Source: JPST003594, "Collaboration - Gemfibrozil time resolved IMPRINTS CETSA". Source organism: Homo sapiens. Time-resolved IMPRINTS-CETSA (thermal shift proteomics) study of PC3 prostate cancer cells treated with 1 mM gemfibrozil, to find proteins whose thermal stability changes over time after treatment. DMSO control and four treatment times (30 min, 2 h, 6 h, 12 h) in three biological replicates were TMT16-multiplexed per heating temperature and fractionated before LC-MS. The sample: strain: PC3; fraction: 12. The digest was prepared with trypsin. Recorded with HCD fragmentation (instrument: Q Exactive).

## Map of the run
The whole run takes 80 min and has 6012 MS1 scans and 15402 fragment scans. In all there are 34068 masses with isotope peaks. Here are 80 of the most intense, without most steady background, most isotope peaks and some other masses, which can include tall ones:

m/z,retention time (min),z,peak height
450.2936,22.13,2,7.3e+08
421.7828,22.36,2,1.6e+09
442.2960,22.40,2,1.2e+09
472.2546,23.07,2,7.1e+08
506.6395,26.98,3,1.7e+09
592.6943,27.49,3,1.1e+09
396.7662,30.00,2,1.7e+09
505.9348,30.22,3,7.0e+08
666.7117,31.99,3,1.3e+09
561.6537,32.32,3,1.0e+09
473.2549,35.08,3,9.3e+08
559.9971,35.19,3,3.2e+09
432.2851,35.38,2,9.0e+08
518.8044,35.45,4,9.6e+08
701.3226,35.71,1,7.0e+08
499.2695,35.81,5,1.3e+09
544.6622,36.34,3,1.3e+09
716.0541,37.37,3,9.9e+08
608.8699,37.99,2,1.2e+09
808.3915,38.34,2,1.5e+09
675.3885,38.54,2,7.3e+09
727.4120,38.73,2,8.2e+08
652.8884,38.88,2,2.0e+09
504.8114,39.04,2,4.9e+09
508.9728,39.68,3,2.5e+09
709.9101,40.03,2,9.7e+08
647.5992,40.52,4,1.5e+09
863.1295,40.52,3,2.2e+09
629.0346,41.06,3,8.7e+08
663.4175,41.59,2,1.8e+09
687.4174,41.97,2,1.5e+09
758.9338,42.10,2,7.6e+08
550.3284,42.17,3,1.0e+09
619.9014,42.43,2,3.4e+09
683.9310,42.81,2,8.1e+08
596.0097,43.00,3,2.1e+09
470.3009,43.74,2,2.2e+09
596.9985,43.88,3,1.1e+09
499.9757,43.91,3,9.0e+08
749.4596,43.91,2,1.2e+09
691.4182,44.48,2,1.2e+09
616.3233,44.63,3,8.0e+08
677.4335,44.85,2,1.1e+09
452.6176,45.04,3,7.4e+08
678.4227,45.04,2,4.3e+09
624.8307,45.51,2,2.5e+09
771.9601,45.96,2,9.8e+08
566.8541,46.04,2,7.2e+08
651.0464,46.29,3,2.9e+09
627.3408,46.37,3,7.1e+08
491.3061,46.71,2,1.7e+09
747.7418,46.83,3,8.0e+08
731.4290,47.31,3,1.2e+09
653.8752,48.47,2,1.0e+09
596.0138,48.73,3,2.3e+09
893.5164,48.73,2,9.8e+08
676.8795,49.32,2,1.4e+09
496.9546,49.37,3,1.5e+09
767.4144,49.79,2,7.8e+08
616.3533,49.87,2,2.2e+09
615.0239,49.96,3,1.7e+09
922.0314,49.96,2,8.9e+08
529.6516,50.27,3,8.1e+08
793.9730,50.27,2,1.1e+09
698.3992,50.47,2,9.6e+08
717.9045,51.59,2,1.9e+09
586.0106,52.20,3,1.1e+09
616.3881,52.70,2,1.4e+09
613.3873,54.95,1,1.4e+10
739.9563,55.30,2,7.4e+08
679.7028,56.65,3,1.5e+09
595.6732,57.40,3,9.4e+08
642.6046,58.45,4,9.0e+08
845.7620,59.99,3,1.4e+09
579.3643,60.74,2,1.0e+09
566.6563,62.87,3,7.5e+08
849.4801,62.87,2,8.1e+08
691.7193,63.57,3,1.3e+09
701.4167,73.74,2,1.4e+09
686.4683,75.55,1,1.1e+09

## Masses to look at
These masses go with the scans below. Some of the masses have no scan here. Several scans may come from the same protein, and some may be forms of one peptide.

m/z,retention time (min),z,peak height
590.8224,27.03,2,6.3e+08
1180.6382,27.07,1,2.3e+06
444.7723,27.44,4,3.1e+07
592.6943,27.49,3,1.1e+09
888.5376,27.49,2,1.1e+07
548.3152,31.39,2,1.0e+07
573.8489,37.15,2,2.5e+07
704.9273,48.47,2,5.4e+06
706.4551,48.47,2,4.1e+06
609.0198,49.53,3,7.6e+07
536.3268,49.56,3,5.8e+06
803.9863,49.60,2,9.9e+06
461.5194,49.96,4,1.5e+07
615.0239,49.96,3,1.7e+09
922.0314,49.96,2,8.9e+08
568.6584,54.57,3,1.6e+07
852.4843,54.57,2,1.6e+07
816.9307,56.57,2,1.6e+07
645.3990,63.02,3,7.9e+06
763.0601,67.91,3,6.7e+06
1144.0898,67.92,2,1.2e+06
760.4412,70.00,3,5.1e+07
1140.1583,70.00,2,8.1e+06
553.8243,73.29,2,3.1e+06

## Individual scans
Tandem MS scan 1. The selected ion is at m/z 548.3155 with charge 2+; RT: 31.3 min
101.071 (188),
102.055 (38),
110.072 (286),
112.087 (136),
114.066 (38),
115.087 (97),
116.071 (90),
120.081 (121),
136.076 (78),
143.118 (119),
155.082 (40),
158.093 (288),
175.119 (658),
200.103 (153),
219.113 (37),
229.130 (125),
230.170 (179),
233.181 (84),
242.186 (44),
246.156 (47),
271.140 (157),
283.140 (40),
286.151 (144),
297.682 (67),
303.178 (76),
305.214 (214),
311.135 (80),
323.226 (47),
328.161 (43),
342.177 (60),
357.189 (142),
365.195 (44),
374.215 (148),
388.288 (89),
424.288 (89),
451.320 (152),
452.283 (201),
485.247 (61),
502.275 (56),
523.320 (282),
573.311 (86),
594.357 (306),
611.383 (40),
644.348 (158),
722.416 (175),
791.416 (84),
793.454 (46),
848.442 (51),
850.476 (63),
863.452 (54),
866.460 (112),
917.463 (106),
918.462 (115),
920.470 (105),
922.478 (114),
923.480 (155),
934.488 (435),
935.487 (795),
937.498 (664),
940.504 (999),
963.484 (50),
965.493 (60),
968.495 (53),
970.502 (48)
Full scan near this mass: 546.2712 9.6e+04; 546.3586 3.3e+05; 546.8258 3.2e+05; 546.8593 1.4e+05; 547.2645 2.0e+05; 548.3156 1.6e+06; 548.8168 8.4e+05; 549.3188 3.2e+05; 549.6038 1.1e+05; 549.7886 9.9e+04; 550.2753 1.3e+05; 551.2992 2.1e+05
Labelled peaks: 175.119 y1+ +R, 246.156 y2+ +A, 303.178 y3+ +G, 374.215 y4+ +A, 502.275 y5+ +Q, 573.311 y6+ +A, 644.348 y7+ +A, 452.283 b1+ +(tmtpro)-F, 523.320 b2+ +A, 594.357 b3+ +A, 722.416 b4+ +Q, 793.454 b5+ +A, 850.476 b6+ +G, 158.093 y1-NH3+, 229.130 y2-NH3+, 286.151 y3-NH3+, 357.189 y4-NH3+, 485.247 y5-NH3+, 424.288 a1+, 200.103 AGA internal, 271.140 AAQ internal, 328.161 AQAG internal, 342.177 AAQA internal, 101.071 imm Q, 112.087 imm R-NH3, 120.081 imm F, 305.214 intact tag
Ranked matches:
1. (tmtpro)-FAAQAGAR | secure, 99%
From: Histone-arginine methyltransferase CARM1 (CARM1, Q86X55)

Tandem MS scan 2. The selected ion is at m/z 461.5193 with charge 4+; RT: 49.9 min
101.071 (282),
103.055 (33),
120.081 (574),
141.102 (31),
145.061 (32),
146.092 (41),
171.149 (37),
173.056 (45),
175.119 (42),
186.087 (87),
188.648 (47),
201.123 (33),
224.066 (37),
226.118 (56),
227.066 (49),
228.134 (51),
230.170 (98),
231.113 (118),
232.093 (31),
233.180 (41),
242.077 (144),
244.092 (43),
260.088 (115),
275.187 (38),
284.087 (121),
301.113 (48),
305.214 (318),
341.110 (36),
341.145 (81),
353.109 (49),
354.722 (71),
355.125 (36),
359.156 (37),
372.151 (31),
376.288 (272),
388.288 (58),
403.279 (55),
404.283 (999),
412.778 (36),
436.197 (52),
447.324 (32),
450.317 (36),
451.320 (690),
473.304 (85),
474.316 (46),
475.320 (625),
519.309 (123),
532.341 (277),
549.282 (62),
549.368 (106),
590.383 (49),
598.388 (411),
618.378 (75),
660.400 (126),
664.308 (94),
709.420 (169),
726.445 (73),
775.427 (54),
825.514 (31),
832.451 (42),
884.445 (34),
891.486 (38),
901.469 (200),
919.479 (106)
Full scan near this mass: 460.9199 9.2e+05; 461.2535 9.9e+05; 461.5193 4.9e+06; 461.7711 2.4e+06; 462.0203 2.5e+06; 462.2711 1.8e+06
Labelled peaks: 451.320 y1+ +K(tmtpro), 598.388 y2+ +F, 726.445 y3+ +Q, 825.514 y4+ +V, 404.283 b1+ +(tmtpro)-V, 475.320 b2+ +A, 532.341 b3+ +G, 660.400 b4+ +Q, 775.427 b5+ +D, 832.451 b6+ +G, 919.479 b7+ +S, 709.420 y3-NH3+, 901.469 b7-H2O+, 376.288 a1+, 447.324 a2+, 891.486 a7+, 145.061 GS internal, 173.056 DG internal, 186.087 GQ internal, 228.134 VQ internal, 242.077 DGS-H2O internal, 244.092 QD internal, 260.088 DGS internal, 301.113 GQD internal, 359.156 DGSV internal, 372.151 AGQD internal, 101.071 imm Q, 120.081 imm F, 305.214 intact tag
Ranked matches:
1. (tmtpro)-VAGQDGSVVQFK(tmtpro) | secure, 99%
From: Small ubiquitin-related modifier 3 (SUMO3, P55854) (or a close relative)

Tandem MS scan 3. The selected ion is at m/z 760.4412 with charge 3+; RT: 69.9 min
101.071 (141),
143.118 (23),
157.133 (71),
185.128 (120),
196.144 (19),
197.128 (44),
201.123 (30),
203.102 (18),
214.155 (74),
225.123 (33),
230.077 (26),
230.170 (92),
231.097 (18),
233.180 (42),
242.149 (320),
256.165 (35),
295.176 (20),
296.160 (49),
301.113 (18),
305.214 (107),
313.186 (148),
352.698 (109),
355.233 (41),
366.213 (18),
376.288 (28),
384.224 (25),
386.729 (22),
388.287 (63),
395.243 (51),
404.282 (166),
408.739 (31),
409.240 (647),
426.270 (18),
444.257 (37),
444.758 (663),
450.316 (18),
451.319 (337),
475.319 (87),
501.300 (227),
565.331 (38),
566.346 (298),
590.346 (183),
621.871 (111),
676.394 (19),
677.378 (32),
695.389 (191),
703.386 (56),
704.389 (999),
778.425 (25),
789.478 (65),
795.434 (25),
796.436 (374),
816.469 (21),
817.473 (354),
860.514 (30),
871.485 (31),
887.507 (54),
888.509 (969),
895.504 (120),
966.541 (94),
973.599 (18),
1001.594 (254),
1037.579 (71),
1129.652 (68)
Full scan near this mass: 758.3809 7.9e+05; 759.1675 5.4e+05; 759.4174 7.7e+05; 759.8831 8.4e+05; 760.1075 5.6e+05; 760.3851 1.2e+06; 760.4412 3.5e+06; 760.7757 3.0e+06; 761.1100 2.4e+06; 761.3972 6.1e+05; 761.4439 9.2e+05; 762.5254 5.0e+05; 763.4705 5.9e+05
Labelled peaks: 451.319 y1+ +K(tmtpro), 566.346 y2+ +D, 695.389 y3+ +E, 796.436 y4+ +T, 895.504 y5+ +V, 966.541 y6+ +A, 1037.579 y7+ +A, 404.282 b1+ +(tmtpro)-V, 475.319 b2+ +A, 590.346 b3+ +D, 704.389 b4+ +N, 817.473 b5+ +L, 888.509 b6+ +A, 1001.594 b7+ +I, 1129.652 b8+ +Q, 677.378 y3-H2O+, 778.425 y4-H2O+, 871.485 b6-NH3+, 376.288 a1+, 676.394 a4+, 789.478 a5+, 860.514 a6+, 973.599 a7+, 157.133 LA-CO internal, 185.128 LA internal, 201.123 VT internal, 203.102 TE-CO internal, 214.155 IQ-CO internal, 230.077 DN internal, 231.097 TE internal, 242.149 IQ internal, 256.165 LAA internal, 301.113 ADN internal, 313.186 AIQ internal, 355.233 IQL internal, 384.224 QLAA internal, 426.270 LAIQ internal, 101.071 imm Q, 305.214 intact tag
Ranked matches:
1. (tmtpro)-VADNLAIQLAAVTEDK(tmtpro) | secure, 99%
From: Interleukin enhancer-binding factor 3 (ILF3, Q12906)

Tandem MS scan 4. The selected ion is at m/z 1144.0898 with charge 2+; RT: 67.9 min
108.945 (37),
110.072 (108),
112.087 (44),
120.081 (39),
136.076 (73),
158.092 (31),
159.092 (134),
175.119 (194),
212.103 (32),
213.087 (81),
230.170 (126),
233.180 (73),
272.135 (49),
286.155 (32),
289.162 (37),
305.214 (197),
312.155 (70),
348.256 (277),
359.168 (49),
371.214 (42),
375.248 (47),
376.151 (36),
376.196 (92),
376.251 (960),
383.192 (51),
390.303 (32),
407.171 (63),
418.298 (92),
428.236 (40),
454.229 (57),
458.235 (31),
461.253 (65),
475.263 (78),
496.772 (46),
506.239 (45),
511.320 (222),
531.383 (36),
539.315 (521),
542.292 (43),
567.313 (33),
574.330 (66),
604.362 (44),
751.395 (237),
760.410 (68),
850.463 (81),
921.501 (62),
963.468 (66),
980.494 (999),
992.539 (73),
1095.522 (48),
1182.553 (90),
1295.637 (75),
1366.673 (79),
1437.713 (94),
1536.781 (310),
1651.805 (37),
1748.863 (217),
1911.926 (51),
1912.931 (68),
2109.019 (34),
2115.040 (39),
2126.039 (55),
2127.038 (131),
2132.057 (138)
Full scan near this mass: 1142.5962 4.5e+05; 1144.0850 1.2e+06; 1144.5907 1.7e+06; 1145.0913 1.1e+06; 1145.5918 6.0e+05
Labelled peaks: 175.119 y1+ +R, 289.162 y2+ +N, 376.196 y3+ +S, 475.263 y4+ +V, 574.330 y5+ +V, 760.410 y6+ +W, 980.494 y8+ +GY, 1095.522 y9+ +D, 1182.553 y10+ +S, 1295.637 y11+ +L, 1366.673 y12+ +A, 1437.713 y13+ +A, 1536.781 y14+ +V, 1651.805 y15+ +D, 1748.863 y16+ +P, 1911.926 y17+ +Y, 376.251 b1+ +(tmtpro)-A, 539.315 b2+ +Y, 751.395 b4+ +PD, 850.463 b5+ +V, 921.501 b6+ +A, 992.539 b7+ +A, 158.092 y1-NH3+, 272.135 y2-NH3+, 359.168 y3-NH3+, 458.235 y4-NH3+, 963.468 y8-NH3+, 348.256 a1+, 511.320 a2+, 213.087 PD internal, 286.155 WV internal, 312.155 PDV internal, 376.151 YPD internal, 383.192 PDVA internal, 407.171 GYW internal, 454.229 PDVAA internal, 506.239 GYWV internal, 567.313 PDVAAL internal, 112.087 imm R-NH3, 136.076 imm Y, 159.092 imm W, 305.214 intact tag, 1912.931 y17+ isotope
Ranked matches:
1. (tmtpro)-AYPDVAALSDGYWVVSNR | secure, 99%
From: Tripeptidyl-peptidase 1 (TPP1, O14773)

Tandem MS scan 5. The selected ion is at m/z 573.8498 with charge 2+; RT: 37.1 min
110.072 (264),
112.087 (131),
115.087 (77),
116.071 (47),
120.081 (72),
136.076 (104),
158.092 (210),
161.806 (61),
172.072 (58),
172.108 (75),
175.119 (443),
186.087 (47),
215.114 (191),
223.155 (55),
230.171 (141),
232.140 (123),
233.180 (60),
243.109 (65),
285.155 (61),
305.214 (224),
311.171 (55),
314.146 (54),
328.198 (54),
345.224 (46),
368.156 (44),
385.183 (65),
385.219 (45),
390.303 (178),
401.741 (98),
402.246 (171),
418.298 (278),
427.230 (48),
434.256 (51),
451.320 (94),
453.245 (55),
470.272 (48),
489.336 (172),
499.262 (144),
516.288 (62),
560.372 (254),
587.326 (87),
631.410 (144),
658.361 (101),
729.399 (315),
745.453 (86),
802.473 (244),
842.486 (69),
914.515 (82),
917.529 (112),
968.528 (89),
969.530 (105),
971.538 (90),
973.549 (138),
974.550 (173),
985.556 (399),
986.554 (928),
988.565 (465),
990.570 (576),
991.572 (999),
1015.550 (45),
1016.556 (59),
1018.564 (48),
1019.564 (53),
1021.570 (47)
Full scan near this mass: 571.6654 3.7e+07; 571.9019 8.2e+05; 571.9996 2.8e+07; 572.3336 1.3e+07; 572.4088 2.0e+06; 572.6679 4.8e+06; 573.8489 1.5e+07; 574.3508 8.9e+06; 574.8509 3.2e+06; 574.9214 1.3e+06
Labelled peaks: 175.119 y1+ +R, 232.140 y2+ +G, 345.224 y3+ +I, 402.246 y4+ +G, 516.288 y5+ +N, 587.326 y6+ +A, 658.361 y7+ +A, 729.399 y8+ +A, 418.298 b1+ +(tmtpro)-I, 489.336 b2+ +A, 560.372 b3+ +A, 631.410 b4+ +A, 745.453 b5+ +N, 802.473 b6+ +G, 158.092 y1-NH3+, 215.114 y2-NH3+, 328.198 y3-NH3+, 385.219 y4-NH3+, 499.262 y5-NH3+, 390.303 a1+, 243.109 ANG internal, 285.155 NGI internal, 314.146 AANG internal, 112.087 imm R-NH3, 305.214 intact tag
Ranked matches:
1. (tmtpro)-IAAANGIGR | secure, 99%
From: Phosphoglucomutase-1 (PGM1, P36871)

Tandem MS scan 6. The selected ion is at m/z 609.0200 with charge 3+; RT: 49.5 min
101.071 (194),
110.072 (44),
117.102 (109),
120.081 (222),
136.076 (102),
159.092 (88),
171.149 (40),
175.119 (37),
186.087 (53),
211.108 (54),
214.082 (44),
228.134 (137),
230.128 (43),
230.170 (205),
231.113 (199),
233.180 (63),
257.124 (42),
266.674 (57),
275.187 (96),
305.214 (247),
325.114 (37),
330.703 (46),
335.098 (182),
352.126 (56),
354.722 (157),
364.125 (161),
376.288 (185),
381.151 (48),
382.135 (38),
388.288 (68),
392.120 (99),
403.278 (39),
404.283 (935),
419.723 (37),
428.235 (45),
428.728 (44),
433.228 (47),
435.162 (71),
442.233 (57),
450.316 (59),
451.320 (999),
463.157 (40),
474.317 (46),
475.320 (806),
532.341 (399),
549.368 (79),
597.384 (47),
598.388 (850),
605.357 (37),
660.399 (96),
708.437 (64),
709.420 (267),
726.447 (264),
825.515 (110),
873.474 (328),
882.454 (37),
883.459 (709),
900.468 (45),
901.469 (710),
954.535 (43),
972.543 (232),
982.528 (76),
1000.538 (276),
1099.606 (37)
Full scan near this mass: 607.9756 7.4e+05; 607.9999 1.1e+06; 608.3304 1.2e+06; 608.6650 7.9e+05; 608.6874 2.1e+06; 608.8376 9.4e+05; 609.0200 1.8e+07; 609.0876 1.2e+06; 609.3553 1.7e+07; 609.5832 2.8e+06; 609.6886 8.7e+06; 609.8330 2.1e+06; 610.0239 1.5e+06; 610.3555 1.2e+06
Against scan 2, the neutral mass is about 18.01 Da lighter. Recurring here: that scan's b1+, b2+, b3+, b4+, y1+, y2+, y3+ and y4+. Moved by the same mass: that scan's b7+ to 901.469.
Labelled peaks: 451.320 y1+ +K(tmtpro), 598.388 y2+ +F, 726.447 y3+ +Q, 825.515 y4+ +V, 404.283 b1+ +(tmtpro)-V, 475.320 b2+ +A, 532.341 b3+ +G, 660.399 b4+ +Q, 901.469 b7+ +DGS(-h2o), 1000.538 b8+ +V, 1099.606 b9+ +V, 708.437 y3-H2O+, 709.420 y3-NH3+, 883.459 b7-H2O+, 982.528 b8-H2O+, 376.288 a1+, 873.474 a7+, 972.543 a8+, 186.087 GQ internal, 228.134 VQ internal, 257.124 AGQ internal, 101.071 imm Q, 120.081 imm F, 305.214 intact tag
Ranked matches:
1. (tmtpro)-VAGQDGS(-h2o)VVQFK(tmtpro) | uncertain, 50%
2. (tmtpro)-VAGQD(-h2o)GSVVQFK(tmtpro) | outside chance, 35%
From: Small ubiquitin-related modifier 3 (SUMO3, P55854) (or a close relative)

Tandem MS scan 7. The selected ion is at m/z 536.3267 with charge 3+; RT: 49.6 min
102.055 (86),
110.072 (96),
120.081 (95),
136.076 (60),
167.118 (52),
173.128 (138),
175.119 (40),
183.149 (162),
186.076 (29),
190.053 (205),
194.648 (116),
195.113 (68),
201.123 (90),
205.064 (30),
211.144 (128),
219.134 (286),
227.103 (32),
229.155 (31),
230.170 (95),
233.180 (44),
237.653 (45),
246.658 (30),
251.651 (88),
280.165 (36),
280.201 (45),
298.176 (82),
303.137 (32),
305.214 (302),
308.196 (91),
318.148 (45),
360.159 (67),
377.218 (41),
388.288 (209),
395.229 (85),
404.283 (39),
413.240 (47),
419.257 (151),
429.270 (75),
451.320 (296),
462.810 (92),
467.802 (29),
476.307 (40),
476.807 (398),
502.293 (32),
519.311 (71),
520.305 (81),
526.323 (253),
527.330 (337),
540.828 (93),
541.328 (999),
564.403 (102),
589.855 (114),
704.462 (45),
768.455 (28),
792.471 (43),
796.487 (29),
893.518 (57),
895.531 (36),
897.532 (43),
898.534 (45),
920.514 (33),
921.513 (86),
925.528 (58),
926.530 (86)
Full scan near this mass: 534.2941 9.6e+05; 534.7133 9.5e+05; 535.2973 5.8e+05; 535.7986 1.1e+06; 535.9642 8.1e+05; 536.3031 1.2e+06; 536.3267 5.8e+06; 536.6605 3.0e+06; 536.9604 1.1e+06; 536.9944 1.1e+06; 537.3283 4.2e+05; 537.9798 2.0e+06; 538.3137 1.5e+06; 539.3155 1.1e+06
Labelled peaks: 219.134 y2+ +SL, 429.270 y4+ +PL, 526.323 y5+ +P, 419.257 b1+ +(tmtpro)-N, 520.305 b2+ +T, 476.807 b3++ +K(tmtpro), 541.328 b4++ +E, 589.855 b5++ +P, 201.123 y2-H2O+, 502.293 b2-H2O+, 467.802 b3-H2O++, 280.165 PLS-H2O internal, 298.176 PLS internal, 308.196 PPL internal, 395.229 PPLS internal, 102.055 imm E, 305.214 intact tag
Ranked matches:
1. (tmtpro)-NTK(tmtpro)EPPLSL | secure, 99%
From: Interleukin enhancer-binding factor 3 (ILF3, Q12906)

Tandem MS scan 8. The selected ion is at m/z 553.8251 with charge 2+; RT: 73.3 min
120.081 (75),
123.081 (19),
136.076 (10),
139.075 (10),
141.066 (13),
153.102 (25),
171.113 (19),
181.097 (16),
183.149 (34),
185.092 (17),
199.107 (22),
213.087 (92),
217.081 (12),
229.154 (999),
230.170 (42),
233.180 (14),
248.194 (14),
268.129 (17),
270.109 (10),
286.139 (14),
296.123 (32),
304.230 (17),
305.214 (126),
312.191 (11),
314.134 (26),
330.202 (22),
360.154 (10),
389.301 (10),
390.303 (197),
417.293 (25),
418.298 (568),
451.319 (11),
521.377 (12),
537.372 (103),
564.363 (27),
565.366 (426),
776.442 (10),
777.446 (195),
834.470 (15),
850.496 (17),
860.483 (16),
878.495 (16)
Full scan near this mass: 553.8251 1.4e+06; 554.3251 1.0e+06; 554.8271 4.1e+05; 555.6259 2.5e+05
Labelled peaks: 229.154 y2+ +PL, 330.202 y3+ +T, 418.298 b1+ +(tmtpro)-L, 565.366 b2+ +F, 777.446 b4+ +PD, 878.495 b5+ +T, 312.191 y3-H2O+, 860.483 b5-H2O+, 390.303 a1+, 537.372 a2+, 850.496 a5+, 171.113 TP-CO internal, 181.097 TP-H2O internal, 185.092 PD-CO internal, 199.107 TP internal, 213.087 PD internal, 217.081 DT internal, 296.123 PDT-H2O internal, 314.134 PDT internal, 360.154 FPD internal, 120.081 imm F, 305.214 intact tag
Ranked matches:
1. (tmtpro)-LFPDTPL | probable, 85%
2. something unlisted | outside chance, 15%
From: Interleukin enhancer-binding factor 3 (ILF3, Q12906)

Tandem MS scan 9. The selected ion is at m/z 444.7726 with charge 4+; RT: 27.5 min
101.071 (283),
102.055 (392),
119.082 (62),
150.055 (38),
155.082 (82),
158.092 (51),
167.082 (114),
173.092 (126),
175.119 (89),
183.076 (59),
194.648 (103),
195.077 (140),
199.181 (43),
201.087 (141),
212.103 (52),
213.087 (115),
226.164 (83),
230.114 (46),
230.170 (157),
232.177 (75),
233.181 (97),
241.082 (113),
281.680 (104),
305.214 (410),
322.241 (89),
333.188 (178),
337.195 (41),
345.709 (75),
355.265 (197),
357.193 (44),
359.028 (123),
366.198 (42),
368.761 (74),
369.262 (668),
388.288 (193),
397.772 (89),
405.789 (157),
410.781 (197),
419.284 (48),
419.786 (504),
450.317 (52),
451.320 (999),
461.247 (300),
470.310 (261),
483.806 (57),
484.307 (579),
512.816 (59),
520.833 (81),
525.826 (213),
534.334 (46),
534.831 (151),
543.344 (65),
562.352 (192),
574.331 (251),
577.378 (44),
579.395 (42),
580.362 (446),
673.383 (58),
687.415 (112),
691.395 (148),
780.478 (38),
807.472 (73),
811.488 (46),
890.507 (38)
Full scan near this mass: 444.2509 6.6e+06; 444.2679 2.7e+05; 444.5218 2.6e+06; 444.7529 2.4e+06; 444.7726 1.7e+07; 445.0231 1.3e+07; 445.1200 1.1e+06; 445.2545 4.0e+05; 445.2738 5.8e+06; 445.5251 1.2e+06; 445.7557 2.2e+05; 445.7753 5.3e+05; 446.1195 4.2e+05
Labelled peaks: 451.320 y1+ +K(tmtpro), 226.164 y1++, 580.362 y2+ +E, 369.262 b1++ +(tmtpro)-K(tmtpro), 419.786 b2++ +T, 484.307 b3++ +E, 534.831 b4++ +T, 562.352 y2-H2O+, 281.680 y2-H2O++, 691.395 y3-NH3+, 345.709 y3-H2O++, 461.247 y5-NH3++, 410.781 b2-H2O++, 525.826 b4-H2O++, 212.103 TQ-H2O internal, 230.114 TQ internal, 101.071 imm Q, 102.055 imm E, 305.214 intact tag
Ranked matches:
1. (tmtpro)-K(tmtpro)TETQEK(tmtpro) | secure, 99%
From: Thymosin beta-4 (TMSB4X, P62328) (or a close relative)

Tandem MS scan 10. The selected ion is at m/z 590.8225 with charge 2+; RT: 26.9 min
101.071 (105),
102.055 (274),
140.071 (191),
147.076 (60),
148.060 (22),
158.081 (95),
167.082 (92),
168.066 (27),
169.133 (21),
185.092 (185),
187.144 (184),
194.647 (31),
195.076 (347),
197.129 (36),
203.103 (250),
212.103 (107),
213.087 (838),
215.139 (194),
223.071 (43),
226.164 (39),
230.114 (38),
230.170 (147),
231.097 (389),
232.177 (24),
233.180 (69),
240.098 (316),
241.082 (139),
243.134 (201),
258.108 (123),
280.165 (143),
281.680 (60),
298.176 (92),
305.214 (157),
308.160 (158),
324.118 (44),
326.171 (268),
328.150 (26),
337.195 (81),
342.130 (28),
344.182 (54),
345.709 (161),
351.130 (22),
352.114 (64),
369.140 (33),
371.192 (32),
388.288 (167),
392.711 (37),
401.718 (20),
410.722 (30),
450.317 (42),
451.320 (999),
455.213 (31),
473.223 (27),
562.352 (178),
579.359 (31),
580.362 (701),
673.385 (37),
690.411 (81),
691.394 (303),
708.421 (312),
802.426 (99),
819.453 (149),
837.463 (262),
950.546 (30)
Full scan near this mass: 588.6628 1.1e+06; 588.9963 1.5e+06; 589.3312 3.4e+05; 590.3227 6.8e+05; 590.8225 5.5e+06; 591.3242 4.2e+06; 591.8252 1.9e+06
Labelled peaks: 451.320 y1+ +K(tmtpro), 580.362 y2+ +E, 708.421 y3+ +Q, 837.463 y4+ +E, 950.546 y5+ +I, 231.097 b2+ +ET, 344.182 b3+ +I, 473.223 b4+ +E, 562.352 y2-H2O+, 690.411 y3-H2O+, 691.394 y3-NH3+, 819.453 y4-H2O+, 410.722 y4-NH3++, 213.087 b2-H2O+, 326.171 b3-H2O+, 455.213 b4-H2O+, 102.055 a1+, 203.103 a2+, 187.144 TI-CO internal, 197.129 TI-H2O internal, 215.139 TI internal, 230.114 EQ-CO internal, 240.098 EQ-H2O internal, 243.134 IE internal, 258.108 EQ internal, 371.192 IEQ internal, 101.071 imm Q, 305.214 intact tag
Ranked matches:
1. ETIEQEK(tmtpro) | secure, 99%
From: Thymosin beta-4 (TMSB4X, P62328) (or a close relative)

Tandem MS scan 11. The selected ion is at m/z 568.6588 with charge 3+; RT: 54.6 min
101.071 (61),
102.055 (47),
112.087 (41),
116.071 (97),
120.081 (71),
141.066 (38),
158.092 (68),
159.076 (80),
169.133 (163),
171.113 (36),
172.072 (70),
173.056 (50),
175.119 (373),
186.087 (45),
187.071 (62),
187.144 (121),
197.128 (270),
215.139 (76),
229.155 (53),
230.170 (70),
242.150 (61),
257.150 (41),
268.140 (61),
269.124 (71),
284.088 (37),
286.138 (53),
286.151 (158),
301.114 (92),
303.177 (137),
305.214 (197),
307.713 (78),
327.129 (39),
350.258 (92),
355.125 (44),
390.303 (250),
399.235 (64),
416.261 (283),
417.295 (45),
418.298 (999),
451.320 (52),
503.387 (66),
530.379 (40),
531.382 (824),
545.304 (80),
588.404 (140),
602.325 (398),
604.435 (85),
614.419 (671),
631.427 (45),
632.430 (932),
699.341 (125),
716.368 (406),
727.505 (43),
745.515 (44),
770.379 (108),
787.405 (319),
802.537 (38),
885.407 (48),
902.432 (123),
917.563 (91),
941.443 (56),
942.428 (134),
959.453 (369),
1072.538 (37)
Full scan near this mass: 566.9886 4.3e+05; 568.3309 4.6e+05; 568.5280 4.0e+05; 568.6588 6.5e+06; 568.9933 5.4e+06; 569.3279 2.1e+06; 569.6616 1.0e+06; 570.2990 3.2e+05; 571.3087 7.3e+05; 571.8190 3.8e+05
Labelled peaks: 175.119 y1+ +R, 303.177 y2+ +Q, 416.261 y3+ +I, 545.304 y4+ +E, 602.325 y5+ +G, 716.368 y6+ +N, 787.405 y7+ +A, 902.432 y8+ +D, 959.453 y9+ +G, 1072.538 y10+ +I, 418.298 b1+ +(tmtpro)-L, 531.382 b2+ +L, 632.430 b3+ +T, 745.515 b4+ +I, 802.537 b5+ +G, 917.563 b6+ +D, 158.092 y1-NH3+, 286.151 y2-NH3+, 399.235 y3-NH3+, 699.341 y6-NH3+, 770.379 y7-NH3+, 885.407 y8-NH3+, 941.443 y9-H2O+, 942.428 y9-NH3+, 614.419 b3-H2O+, 727.505 b4-H2O+, 390.303 a1+, 503.387 a2+, 604.435 a3+, 159.076 DA-CO internal, 171.113 IG internal, 172.072 NG internal, 173.056 GD internal, 186.087 AN internal, 187.071 DA internal, 187.144 LT-CO internal, 197.128 LT-H2O internal, 215.139 LT internal, 242.150 IQ internal, 286.138 IGD internal, 301.114 DAN internal, 101.071 imm Q, 102.055 imm E, 112.087 imm R-NH3, 305.214 intact tag
Ranked matches:
1. (tmtpro)-LLTIGDANGEIQR | secure, 99%
From: Histone-arginine methyltransferase CARM1 (CARM1, Q86X55)

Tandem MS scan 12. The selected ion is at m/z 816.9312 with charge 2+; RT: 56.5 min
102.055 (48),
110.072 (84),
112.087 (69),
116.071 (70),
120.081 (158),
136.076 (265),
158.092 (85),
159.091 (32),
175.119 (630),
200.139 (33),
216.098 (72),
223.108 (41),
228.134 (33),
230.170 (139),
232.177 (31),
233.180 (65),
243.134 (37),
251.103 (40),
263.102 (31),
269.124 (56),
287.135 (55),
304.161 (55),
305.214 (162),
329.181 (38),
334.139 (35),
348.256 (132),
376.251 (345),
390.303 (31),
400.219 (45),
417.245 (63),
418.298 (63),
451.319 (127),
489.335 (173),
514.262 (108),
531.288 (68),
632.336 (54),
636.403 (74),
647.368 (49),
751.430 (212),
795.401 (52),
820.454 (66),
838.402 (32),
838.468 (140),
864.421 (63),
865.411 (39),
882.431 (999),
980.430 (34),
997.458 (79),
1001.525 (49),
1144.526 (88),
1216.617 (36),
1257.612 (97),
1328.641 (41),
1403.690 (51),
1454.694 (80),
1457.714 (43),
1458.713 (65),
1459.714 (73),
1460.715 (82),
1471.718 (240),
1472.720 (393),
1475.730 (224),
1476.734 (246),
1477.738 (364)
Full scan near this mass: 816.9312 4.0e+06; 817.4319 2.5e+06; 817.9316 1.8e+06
Labelled peaks: 175.119 y1+ +R, 304.161 y2+ +E, 417.245 y3+ +L, 531.288 y4+ +N, 632.336 y5+ +T, 795.401 y6+ +Y, 882.431 y7+ +S, 997.458 y8+ +D, 1144.526 y9+ +F, 1257.612 y10+ +L, 376.251 b1+ +(tmtpro)-A, 489.335 b2+ +L, 636.403 b3+ +F, 751.430 b4+ +D, 838.468 b5+ +S, 1001.525 b6+ +Y, 1216.617 b8+ +TN, 158.092 y1-NH3+, 287.135 y2-NH3+, 400.219 y3-NH3+, 514.262 y4-NH3+, 864.421 y7-H2O+, 865.411 y7-NH3+, 980.430 y8-NH3+, 820.454 b5-H2O+, 348.256 a1+, 200.139 NL-CO internal, 216.098 TN internal, 223.108 SY-CO internal, 228.134 NL internal, 243.134 LE internal, 251.103 SY internal, 263.102 FD internal, 329.181 TNL internal, 102.055 imm E, 112.087 imm R-NH3, 120.081 imm F, 136.076 imm Y, 305.214 intact tag
Ranked matches:
1. (tmtpro)-ALFDSYTNLER | secure, 99%
From: Abl interactor 2 (ABI2, Q9NYB9)

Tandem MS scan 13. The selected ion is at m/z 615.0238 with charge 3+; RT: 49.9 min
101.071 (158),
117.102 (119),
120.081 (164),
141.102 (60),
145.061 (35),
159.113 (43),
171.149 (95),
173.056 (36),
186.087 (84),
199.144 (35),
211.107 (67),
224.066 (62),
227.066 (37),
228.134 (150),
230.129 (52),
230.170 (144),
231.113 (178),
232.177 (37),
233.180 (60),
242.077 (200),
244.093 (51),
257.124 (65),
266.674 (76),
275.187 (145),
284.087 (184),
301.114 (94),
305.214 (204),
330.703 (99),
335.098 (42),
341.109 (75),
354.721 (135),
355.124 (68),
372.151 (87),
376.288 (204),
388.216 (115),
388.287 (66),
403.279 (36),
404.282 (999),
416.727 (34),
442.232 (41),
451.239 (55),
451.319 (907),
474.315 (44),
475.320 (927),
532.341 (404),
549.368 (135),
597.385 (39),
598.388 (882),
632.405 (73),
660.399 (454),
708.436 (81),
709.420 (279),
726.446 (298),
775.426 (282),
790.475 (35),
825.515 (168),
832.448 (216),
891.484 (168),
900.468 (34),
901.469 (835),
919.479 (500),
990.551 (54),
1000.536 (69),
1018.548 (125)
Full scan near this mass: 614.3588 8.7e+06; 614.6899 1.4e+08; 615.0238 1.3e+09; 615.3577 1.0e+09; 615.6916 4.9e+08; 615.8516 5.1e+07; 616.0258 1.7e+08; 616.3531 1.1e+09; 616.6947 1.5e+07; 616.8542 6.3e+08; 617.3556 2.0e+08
Same neutral mass as scan 2, in a different charge state and at about the same time. The peaks in common include that scan's b4+, b5+, b6+, b7+, y1+, y2+, y3+ and y4+.
Labelled peaks: 451.319 y1+ +K(tmtpro), 598.388 y2+ +F, 726.446 y3+ +Q, 825.515 y4+ +V, 404.282 b1+ +(tmtpro)-V, 475.320 b2+ +A, 532.341 b3+ +G, 660.399 b4+ +Q, 775.426 b5+ +D, 832.448 b6+ +G, 919.479 b7+ +S, 1018.548 b8+ +V, 708.436 y3-H2O+, 709.420 y3-NH3+, 901.469 b7-H2O+, 1000.536 b8-H2O+, 376.288 a1+, 632.405 a4+, 891.484 a7+, 990.551 a8+, 145.061 GS internal, 171.149 VV-CO internal, 173.056 DG internal, 186.087 GQ internal, 199.144 VV internal, 228.134 VQ internal, 244.093 QD internal, 257.124 AGQ internal, 301.114 GQD internal, 372.151 AGQD internal, 101.071 imm Q, 120.081 imm F, 305.214 intact tag
Ranked matches:
1. (tmtpro)-VAGQDGSVVQFK(tmtpro) | secure, 99%
From: Small ubiquitin-related modifier 3 (SUMO3, P55854) (or a close relative)

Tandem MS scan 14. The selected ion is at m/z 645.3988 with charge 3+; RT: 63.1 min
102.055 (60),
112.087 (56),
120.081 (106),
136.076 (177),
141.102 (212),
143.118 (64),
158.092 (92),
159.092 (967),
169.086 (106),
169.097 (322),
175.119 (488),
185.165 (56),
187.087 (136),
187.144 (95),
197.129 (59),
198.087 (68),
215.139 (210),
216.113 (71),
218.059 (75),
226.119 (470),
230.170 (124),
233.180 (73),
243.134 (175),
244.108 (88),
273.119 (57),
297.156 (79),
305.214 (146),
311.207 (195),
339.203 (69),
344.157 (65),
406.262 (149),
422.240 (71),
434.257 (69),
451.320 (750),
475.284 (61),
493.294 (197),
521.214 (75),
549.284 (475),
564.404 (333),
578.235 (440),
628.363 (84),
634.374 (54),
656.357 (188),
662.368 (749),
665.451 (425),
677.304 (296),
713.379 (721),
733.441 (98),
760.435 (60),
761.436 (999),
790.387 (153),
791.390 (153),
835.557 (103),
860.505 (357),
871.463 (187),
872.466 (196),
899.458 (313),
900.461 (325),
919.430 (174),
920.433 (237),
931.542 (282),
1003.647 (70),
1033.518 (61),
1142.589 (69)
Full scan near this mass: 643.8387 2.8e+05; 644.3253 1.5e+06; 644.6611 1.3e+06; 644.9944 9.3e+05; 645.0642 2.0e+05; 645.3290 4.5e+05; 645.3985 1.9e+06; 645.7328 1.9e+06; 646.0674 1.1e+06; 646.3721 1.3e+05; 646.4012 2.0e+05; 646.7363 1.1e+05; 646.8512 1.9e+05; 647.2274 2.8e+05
Labelled peaks: 451.320 y1+ +K(tmtpro), 564.404 y2+ +L, 665.451 y3+ +T, 835.557 y5+ +GI, 1003.647 y7+ +PA, 434.257 b1+ +(tmtpro)-E, 549.284 b2+ +D, 662.368 b3+ +L, 761.436 b4+ +V, 860.505 b5+ +V, 931.542 b6+ +A, 406.262 a1+, 634.374 a3+, 733.441 a4+, 226.119 PAG internal, 297.156 APAG internal, 339.203 VAPA internal, 102.055 imm E, 305.214 intact tag
Ranked matches:
1. (tmtpro)-EDLVVAPAGITLK(tmtpro) | secure, 99%
From: Inosine-5'-monophosphate dehydrogenase 2 (IMPDH2, P12268)
Another precursor seems to contribute: (tmtpro)-TSYGWIEIVGC(cam)ADR (3+), giving 175.119 y1+, 493.294 b2+, 521.214 y4+, 578.235 y5+, 656.357 b3+, 677.304 y6+, 713.379 b4+, 790.387 y7+, 899.458 b5+, 919.430 y8+

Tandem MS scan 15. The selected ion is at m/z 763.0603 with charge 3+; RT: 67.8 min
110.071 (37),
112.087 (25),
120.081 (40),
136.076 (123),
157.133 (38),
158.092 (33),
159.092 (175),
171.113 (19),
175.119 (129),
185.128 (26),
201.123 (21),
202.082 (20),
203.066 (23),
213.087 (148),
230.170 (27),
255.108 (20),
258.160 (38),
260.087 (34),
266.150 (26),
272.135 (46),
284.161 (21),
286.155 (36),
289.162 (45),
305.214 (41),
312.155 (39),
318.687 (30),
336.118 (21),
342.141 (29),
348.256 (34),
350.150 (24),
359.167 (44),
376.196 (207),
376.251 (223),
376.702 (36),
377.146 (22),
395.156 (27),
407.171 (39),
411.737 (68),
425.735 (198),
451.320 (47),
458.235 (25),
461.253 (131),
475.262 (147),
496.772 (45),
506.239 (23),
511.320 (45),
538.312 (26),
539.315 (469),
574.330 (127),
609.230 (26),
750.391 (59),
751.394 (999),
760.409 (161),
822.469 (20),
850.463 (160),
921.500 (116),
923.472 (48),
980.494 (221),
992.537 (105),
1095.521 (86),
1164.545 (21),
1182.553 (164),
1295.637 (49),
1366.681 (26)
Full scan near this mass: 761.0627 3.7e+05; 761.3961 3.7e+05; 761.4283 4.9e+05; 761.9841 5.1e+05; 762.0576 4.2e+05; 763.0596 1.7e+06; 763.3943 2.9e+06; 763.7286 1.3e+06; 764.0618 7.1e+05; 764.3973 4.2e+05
Same neutral mass as scan 4, at another charge and at about the same time. Shared peaks include that scan's y4+, y5+, y6+, y8+, y9+, y10+, y11+ and y12+.
Labelled peaks: 175.119 y1+ +R, 289.162 y2+ +N, 376.196 y3+ +S, 475.262 y4+ +V, 574.330 y5+ +V, 760.409 y6+ +W, 923.472 y7+ +Y, 980.494 y8+ +G, 1095.521 y9+ +D, 1182.553 y10+ +S, 1295.637 y11+ +L, 1366.681 y12+ +A, 376.251 b1+ +(tmtpro)-A, 539.315 b2+ +Y, 751.394 b4+ +PD, 850.463 b5+ +V, 921.500 b6+ +A, 992.537 b7+ +A, 158.092 y1-NH3+, 272.135 y2-NH3+, 359.167 y3-NH3+, 458.235 y4-NH3+, 1164.545 y10-H2O+, 348.256 a1+, 511.320 a2+, 822.469 a5+, 157.133 AL-CO internal, 171.113 VA internal, 185.128 AL internal, 201.123 LS internal, 202.082 SN internal, 203.066 SD internal, 213.087 PD internal, 258.160 WV-CO internal, 260.087 SDG internal, 286.155 WV internal, 312.155 PDV internal, 336.118 DGY internal, 350.150 YW internal, 407.171 GYW internal, 506.239 GYWV internal, 112.087 imm R-NH3, 136.076 imm Y, 159.092 imm W, 305.214 intact tag
Ranked matches:
1. (tmtpro)-AYPDVAALSDGYWVVSNR | secure, 99%
From: Tripeptidyl-peptidase 1 (TPP1, O14773)

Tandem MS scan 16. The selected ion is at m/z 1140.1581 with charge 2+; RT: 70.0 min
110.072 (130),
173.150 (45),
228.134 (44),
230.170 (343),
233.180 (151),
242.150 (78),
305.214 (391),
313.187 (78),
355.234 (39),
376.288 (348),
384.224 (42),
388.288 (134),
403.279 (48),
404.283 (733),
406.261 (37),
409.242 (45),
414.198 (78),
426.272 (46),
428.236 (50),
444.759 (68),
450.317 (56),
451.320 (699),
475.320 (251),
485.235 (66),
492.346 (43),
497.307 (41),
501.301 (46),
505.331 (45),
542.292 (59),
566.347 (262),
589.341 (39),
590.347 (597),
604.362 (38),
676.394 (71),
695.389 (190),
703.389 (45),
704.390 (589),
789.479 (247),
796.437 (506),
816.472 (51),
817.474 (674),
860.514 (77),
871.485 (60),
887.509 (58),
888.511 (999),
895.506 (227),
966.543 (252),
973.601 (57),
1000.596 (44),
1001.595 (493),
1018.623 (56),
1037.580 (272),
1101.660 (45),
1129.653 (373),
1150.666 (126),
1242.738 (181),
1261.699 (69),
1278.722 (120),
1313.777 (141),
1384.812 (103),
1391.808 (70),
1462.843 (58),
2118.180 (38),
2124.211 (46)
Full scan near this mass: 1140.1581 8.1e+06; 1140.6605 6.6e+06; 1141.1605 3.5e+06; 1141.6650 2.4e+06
The same neutral mass as scan 3, at another charge and at about the same time. Recurring here: that scan's b8+, y1+, y2+, y3+, y4+, y5+, y6+ and y7+.
Labelled peaks: 451.320 y1+ +K(tmtpro), 566.347 y2+ +D, 695.389 y3+ +E, 796.437 y4+ +T, 895.506 y5+ +V, 966.543 y6+ +A, 1037.580 y7+ +A, 1150.666 y8+ +L, 1278.722 y9+ +Q, 1391.808 y10+ +I, 1462.843 y11+ +A, 404.283 b1+ +(tmtpro)-V, 475.320 b2+ +A, 590.347 b3+ +D, 704.390 b4+ +N, 817.474 b5+ +L, 888.511 b6+ +A, 1001.595 b7+ +I, 1129.653 b8+ +Q, 1242.738 b9+ +L, 1313.777 b10+ +A, 1384.812 b11+ +A, 1261.699 y9-NH3+, 871.485 b6-NH3+, 376.288 a1+, 676.394 a4+, 789.479 a5+, 860.514 a6+, 973.601 a7+, 1101.660 a8+, 228.134 NL internal, 242.150 IQ internal, 313.187 AIQ internal, 355.234 IQL internal, 384.224 QLAA internal, 414.198 ADNL internal, 426.272 LAIQ internal, 305.214 intact tag
Ranked matches:
1. (tmtpro)-VADNLAIQLAAVTEDK(tmtpro) | secure, 99%
From: Interleukin enhancer-binding factor 3 (ILF3, Q12906)

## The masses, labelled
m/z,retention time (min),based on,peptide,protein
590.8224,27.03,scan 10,ETIEQEK(tmtpro),TMSB4X (or a close relative)
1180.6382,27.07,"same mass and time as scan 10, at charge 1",ETIEQEK(tmtpro),TMSB4X (or a close relative)
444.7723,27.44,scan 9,(tmtpro)-K(tmtpro)TETQEK(tmtpro),TMSB4X (or a close relative)
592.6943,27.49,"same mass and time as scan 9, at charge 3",(tmtpro)-K(tmtpro)TETQEK(tmtpro),TMSB4X (or a close relative)
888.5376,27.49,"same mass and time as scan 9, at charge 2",(tmtpro)-K(tmtpro)TETQEK(tmtpro),TMSB4X (or a close relative)
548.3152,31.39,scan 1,(tmtpro)-FAAQAGAR,CARM1
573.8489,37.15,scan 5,(tmtpro)-IAAANGIGR,PGM1
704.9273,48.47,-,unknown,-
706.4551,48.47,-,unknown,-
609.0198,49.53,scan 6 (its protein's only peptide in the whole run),(tmtpro)-VAGQDGS(-h2o)VVQFK(tmtpro) (site uncertain),SUMO3 (or a close relative) (rests on one peptide)
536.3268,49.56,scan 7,(tmtpro)-NTK(tmtpro)EPPLSL,ILF3
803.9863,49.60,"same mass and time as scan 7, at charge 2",(tmtpro)-NTK(tmtpro)EPPLSL,ILF3
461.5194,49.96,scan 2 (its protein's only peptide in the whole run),(tmtpro)-VAGQDGSVVQFK(tmtpro),SUMO3 (or a close relative) (rests on one peptide)
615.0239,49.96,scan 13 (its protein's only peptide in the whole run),(tmtpro)-VAGQDGSVVQFK(tmtpro),SUMO3 (or a close relative) (rests on one peptide)
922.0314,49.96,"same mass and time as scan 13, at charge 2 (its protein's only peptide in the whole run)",(tmtpro)-VAGQDGSVVQFK(tmtpro),SUMO3 (or a close relative) (rests on one peptide)
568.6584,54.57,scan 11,(tmtpro)-LLTIGDANGEIQR,CARM1
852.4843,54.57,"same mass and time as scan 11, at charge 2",(tmtpro)-LLTIGDANGEIQR,CARM1
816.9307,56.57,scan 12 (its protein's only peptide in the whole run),(tmtpro)-ALFDSYTNLER,ABI2 (rests on one peptide)
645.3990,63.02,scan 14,(tmtpro)-EDLVVAPAGITLK(tmtpro),IMPDH2
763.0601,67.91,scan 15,(tmtpro)-AYPDVAALSDGYWVVSNR,TPP1
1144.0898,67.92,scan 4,(tmtpro)-AYPDVAALSDGYWVVSNR,TPP1
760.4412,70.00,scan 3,(tmtpro)-VADNLAIQLAAVTEDK(tmtpro),ILF3
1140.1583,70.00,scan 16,(tmtpro)-VADNLAIQLAAVTEDK(tmtpro),ILF3
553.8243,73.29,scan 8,(tmtpro)-LFPDTPL,ILF3

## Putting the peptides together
- Scans 1 and 11: 2 peptides of Histone-arginine methyltransferase CARM1 (CARM1, Q86X55). These scans cover residues 37-49 and 201-208 of its 608 residues.
- Scans 3, 7, 8 and 16: 3 peptides of Interleukin enhancer-binding factor 3 (ILF3, Q12906). These scans cover residues 128-143, 159-167 and 588-594 of its 894 residues.
- Scans 9 and 10: 2 peptides of Thymosin beta-4 (TMSB4X, P62328). These scans cover residues 20-26 and 33-39 of its 44 residues. Each could also come from a close relative.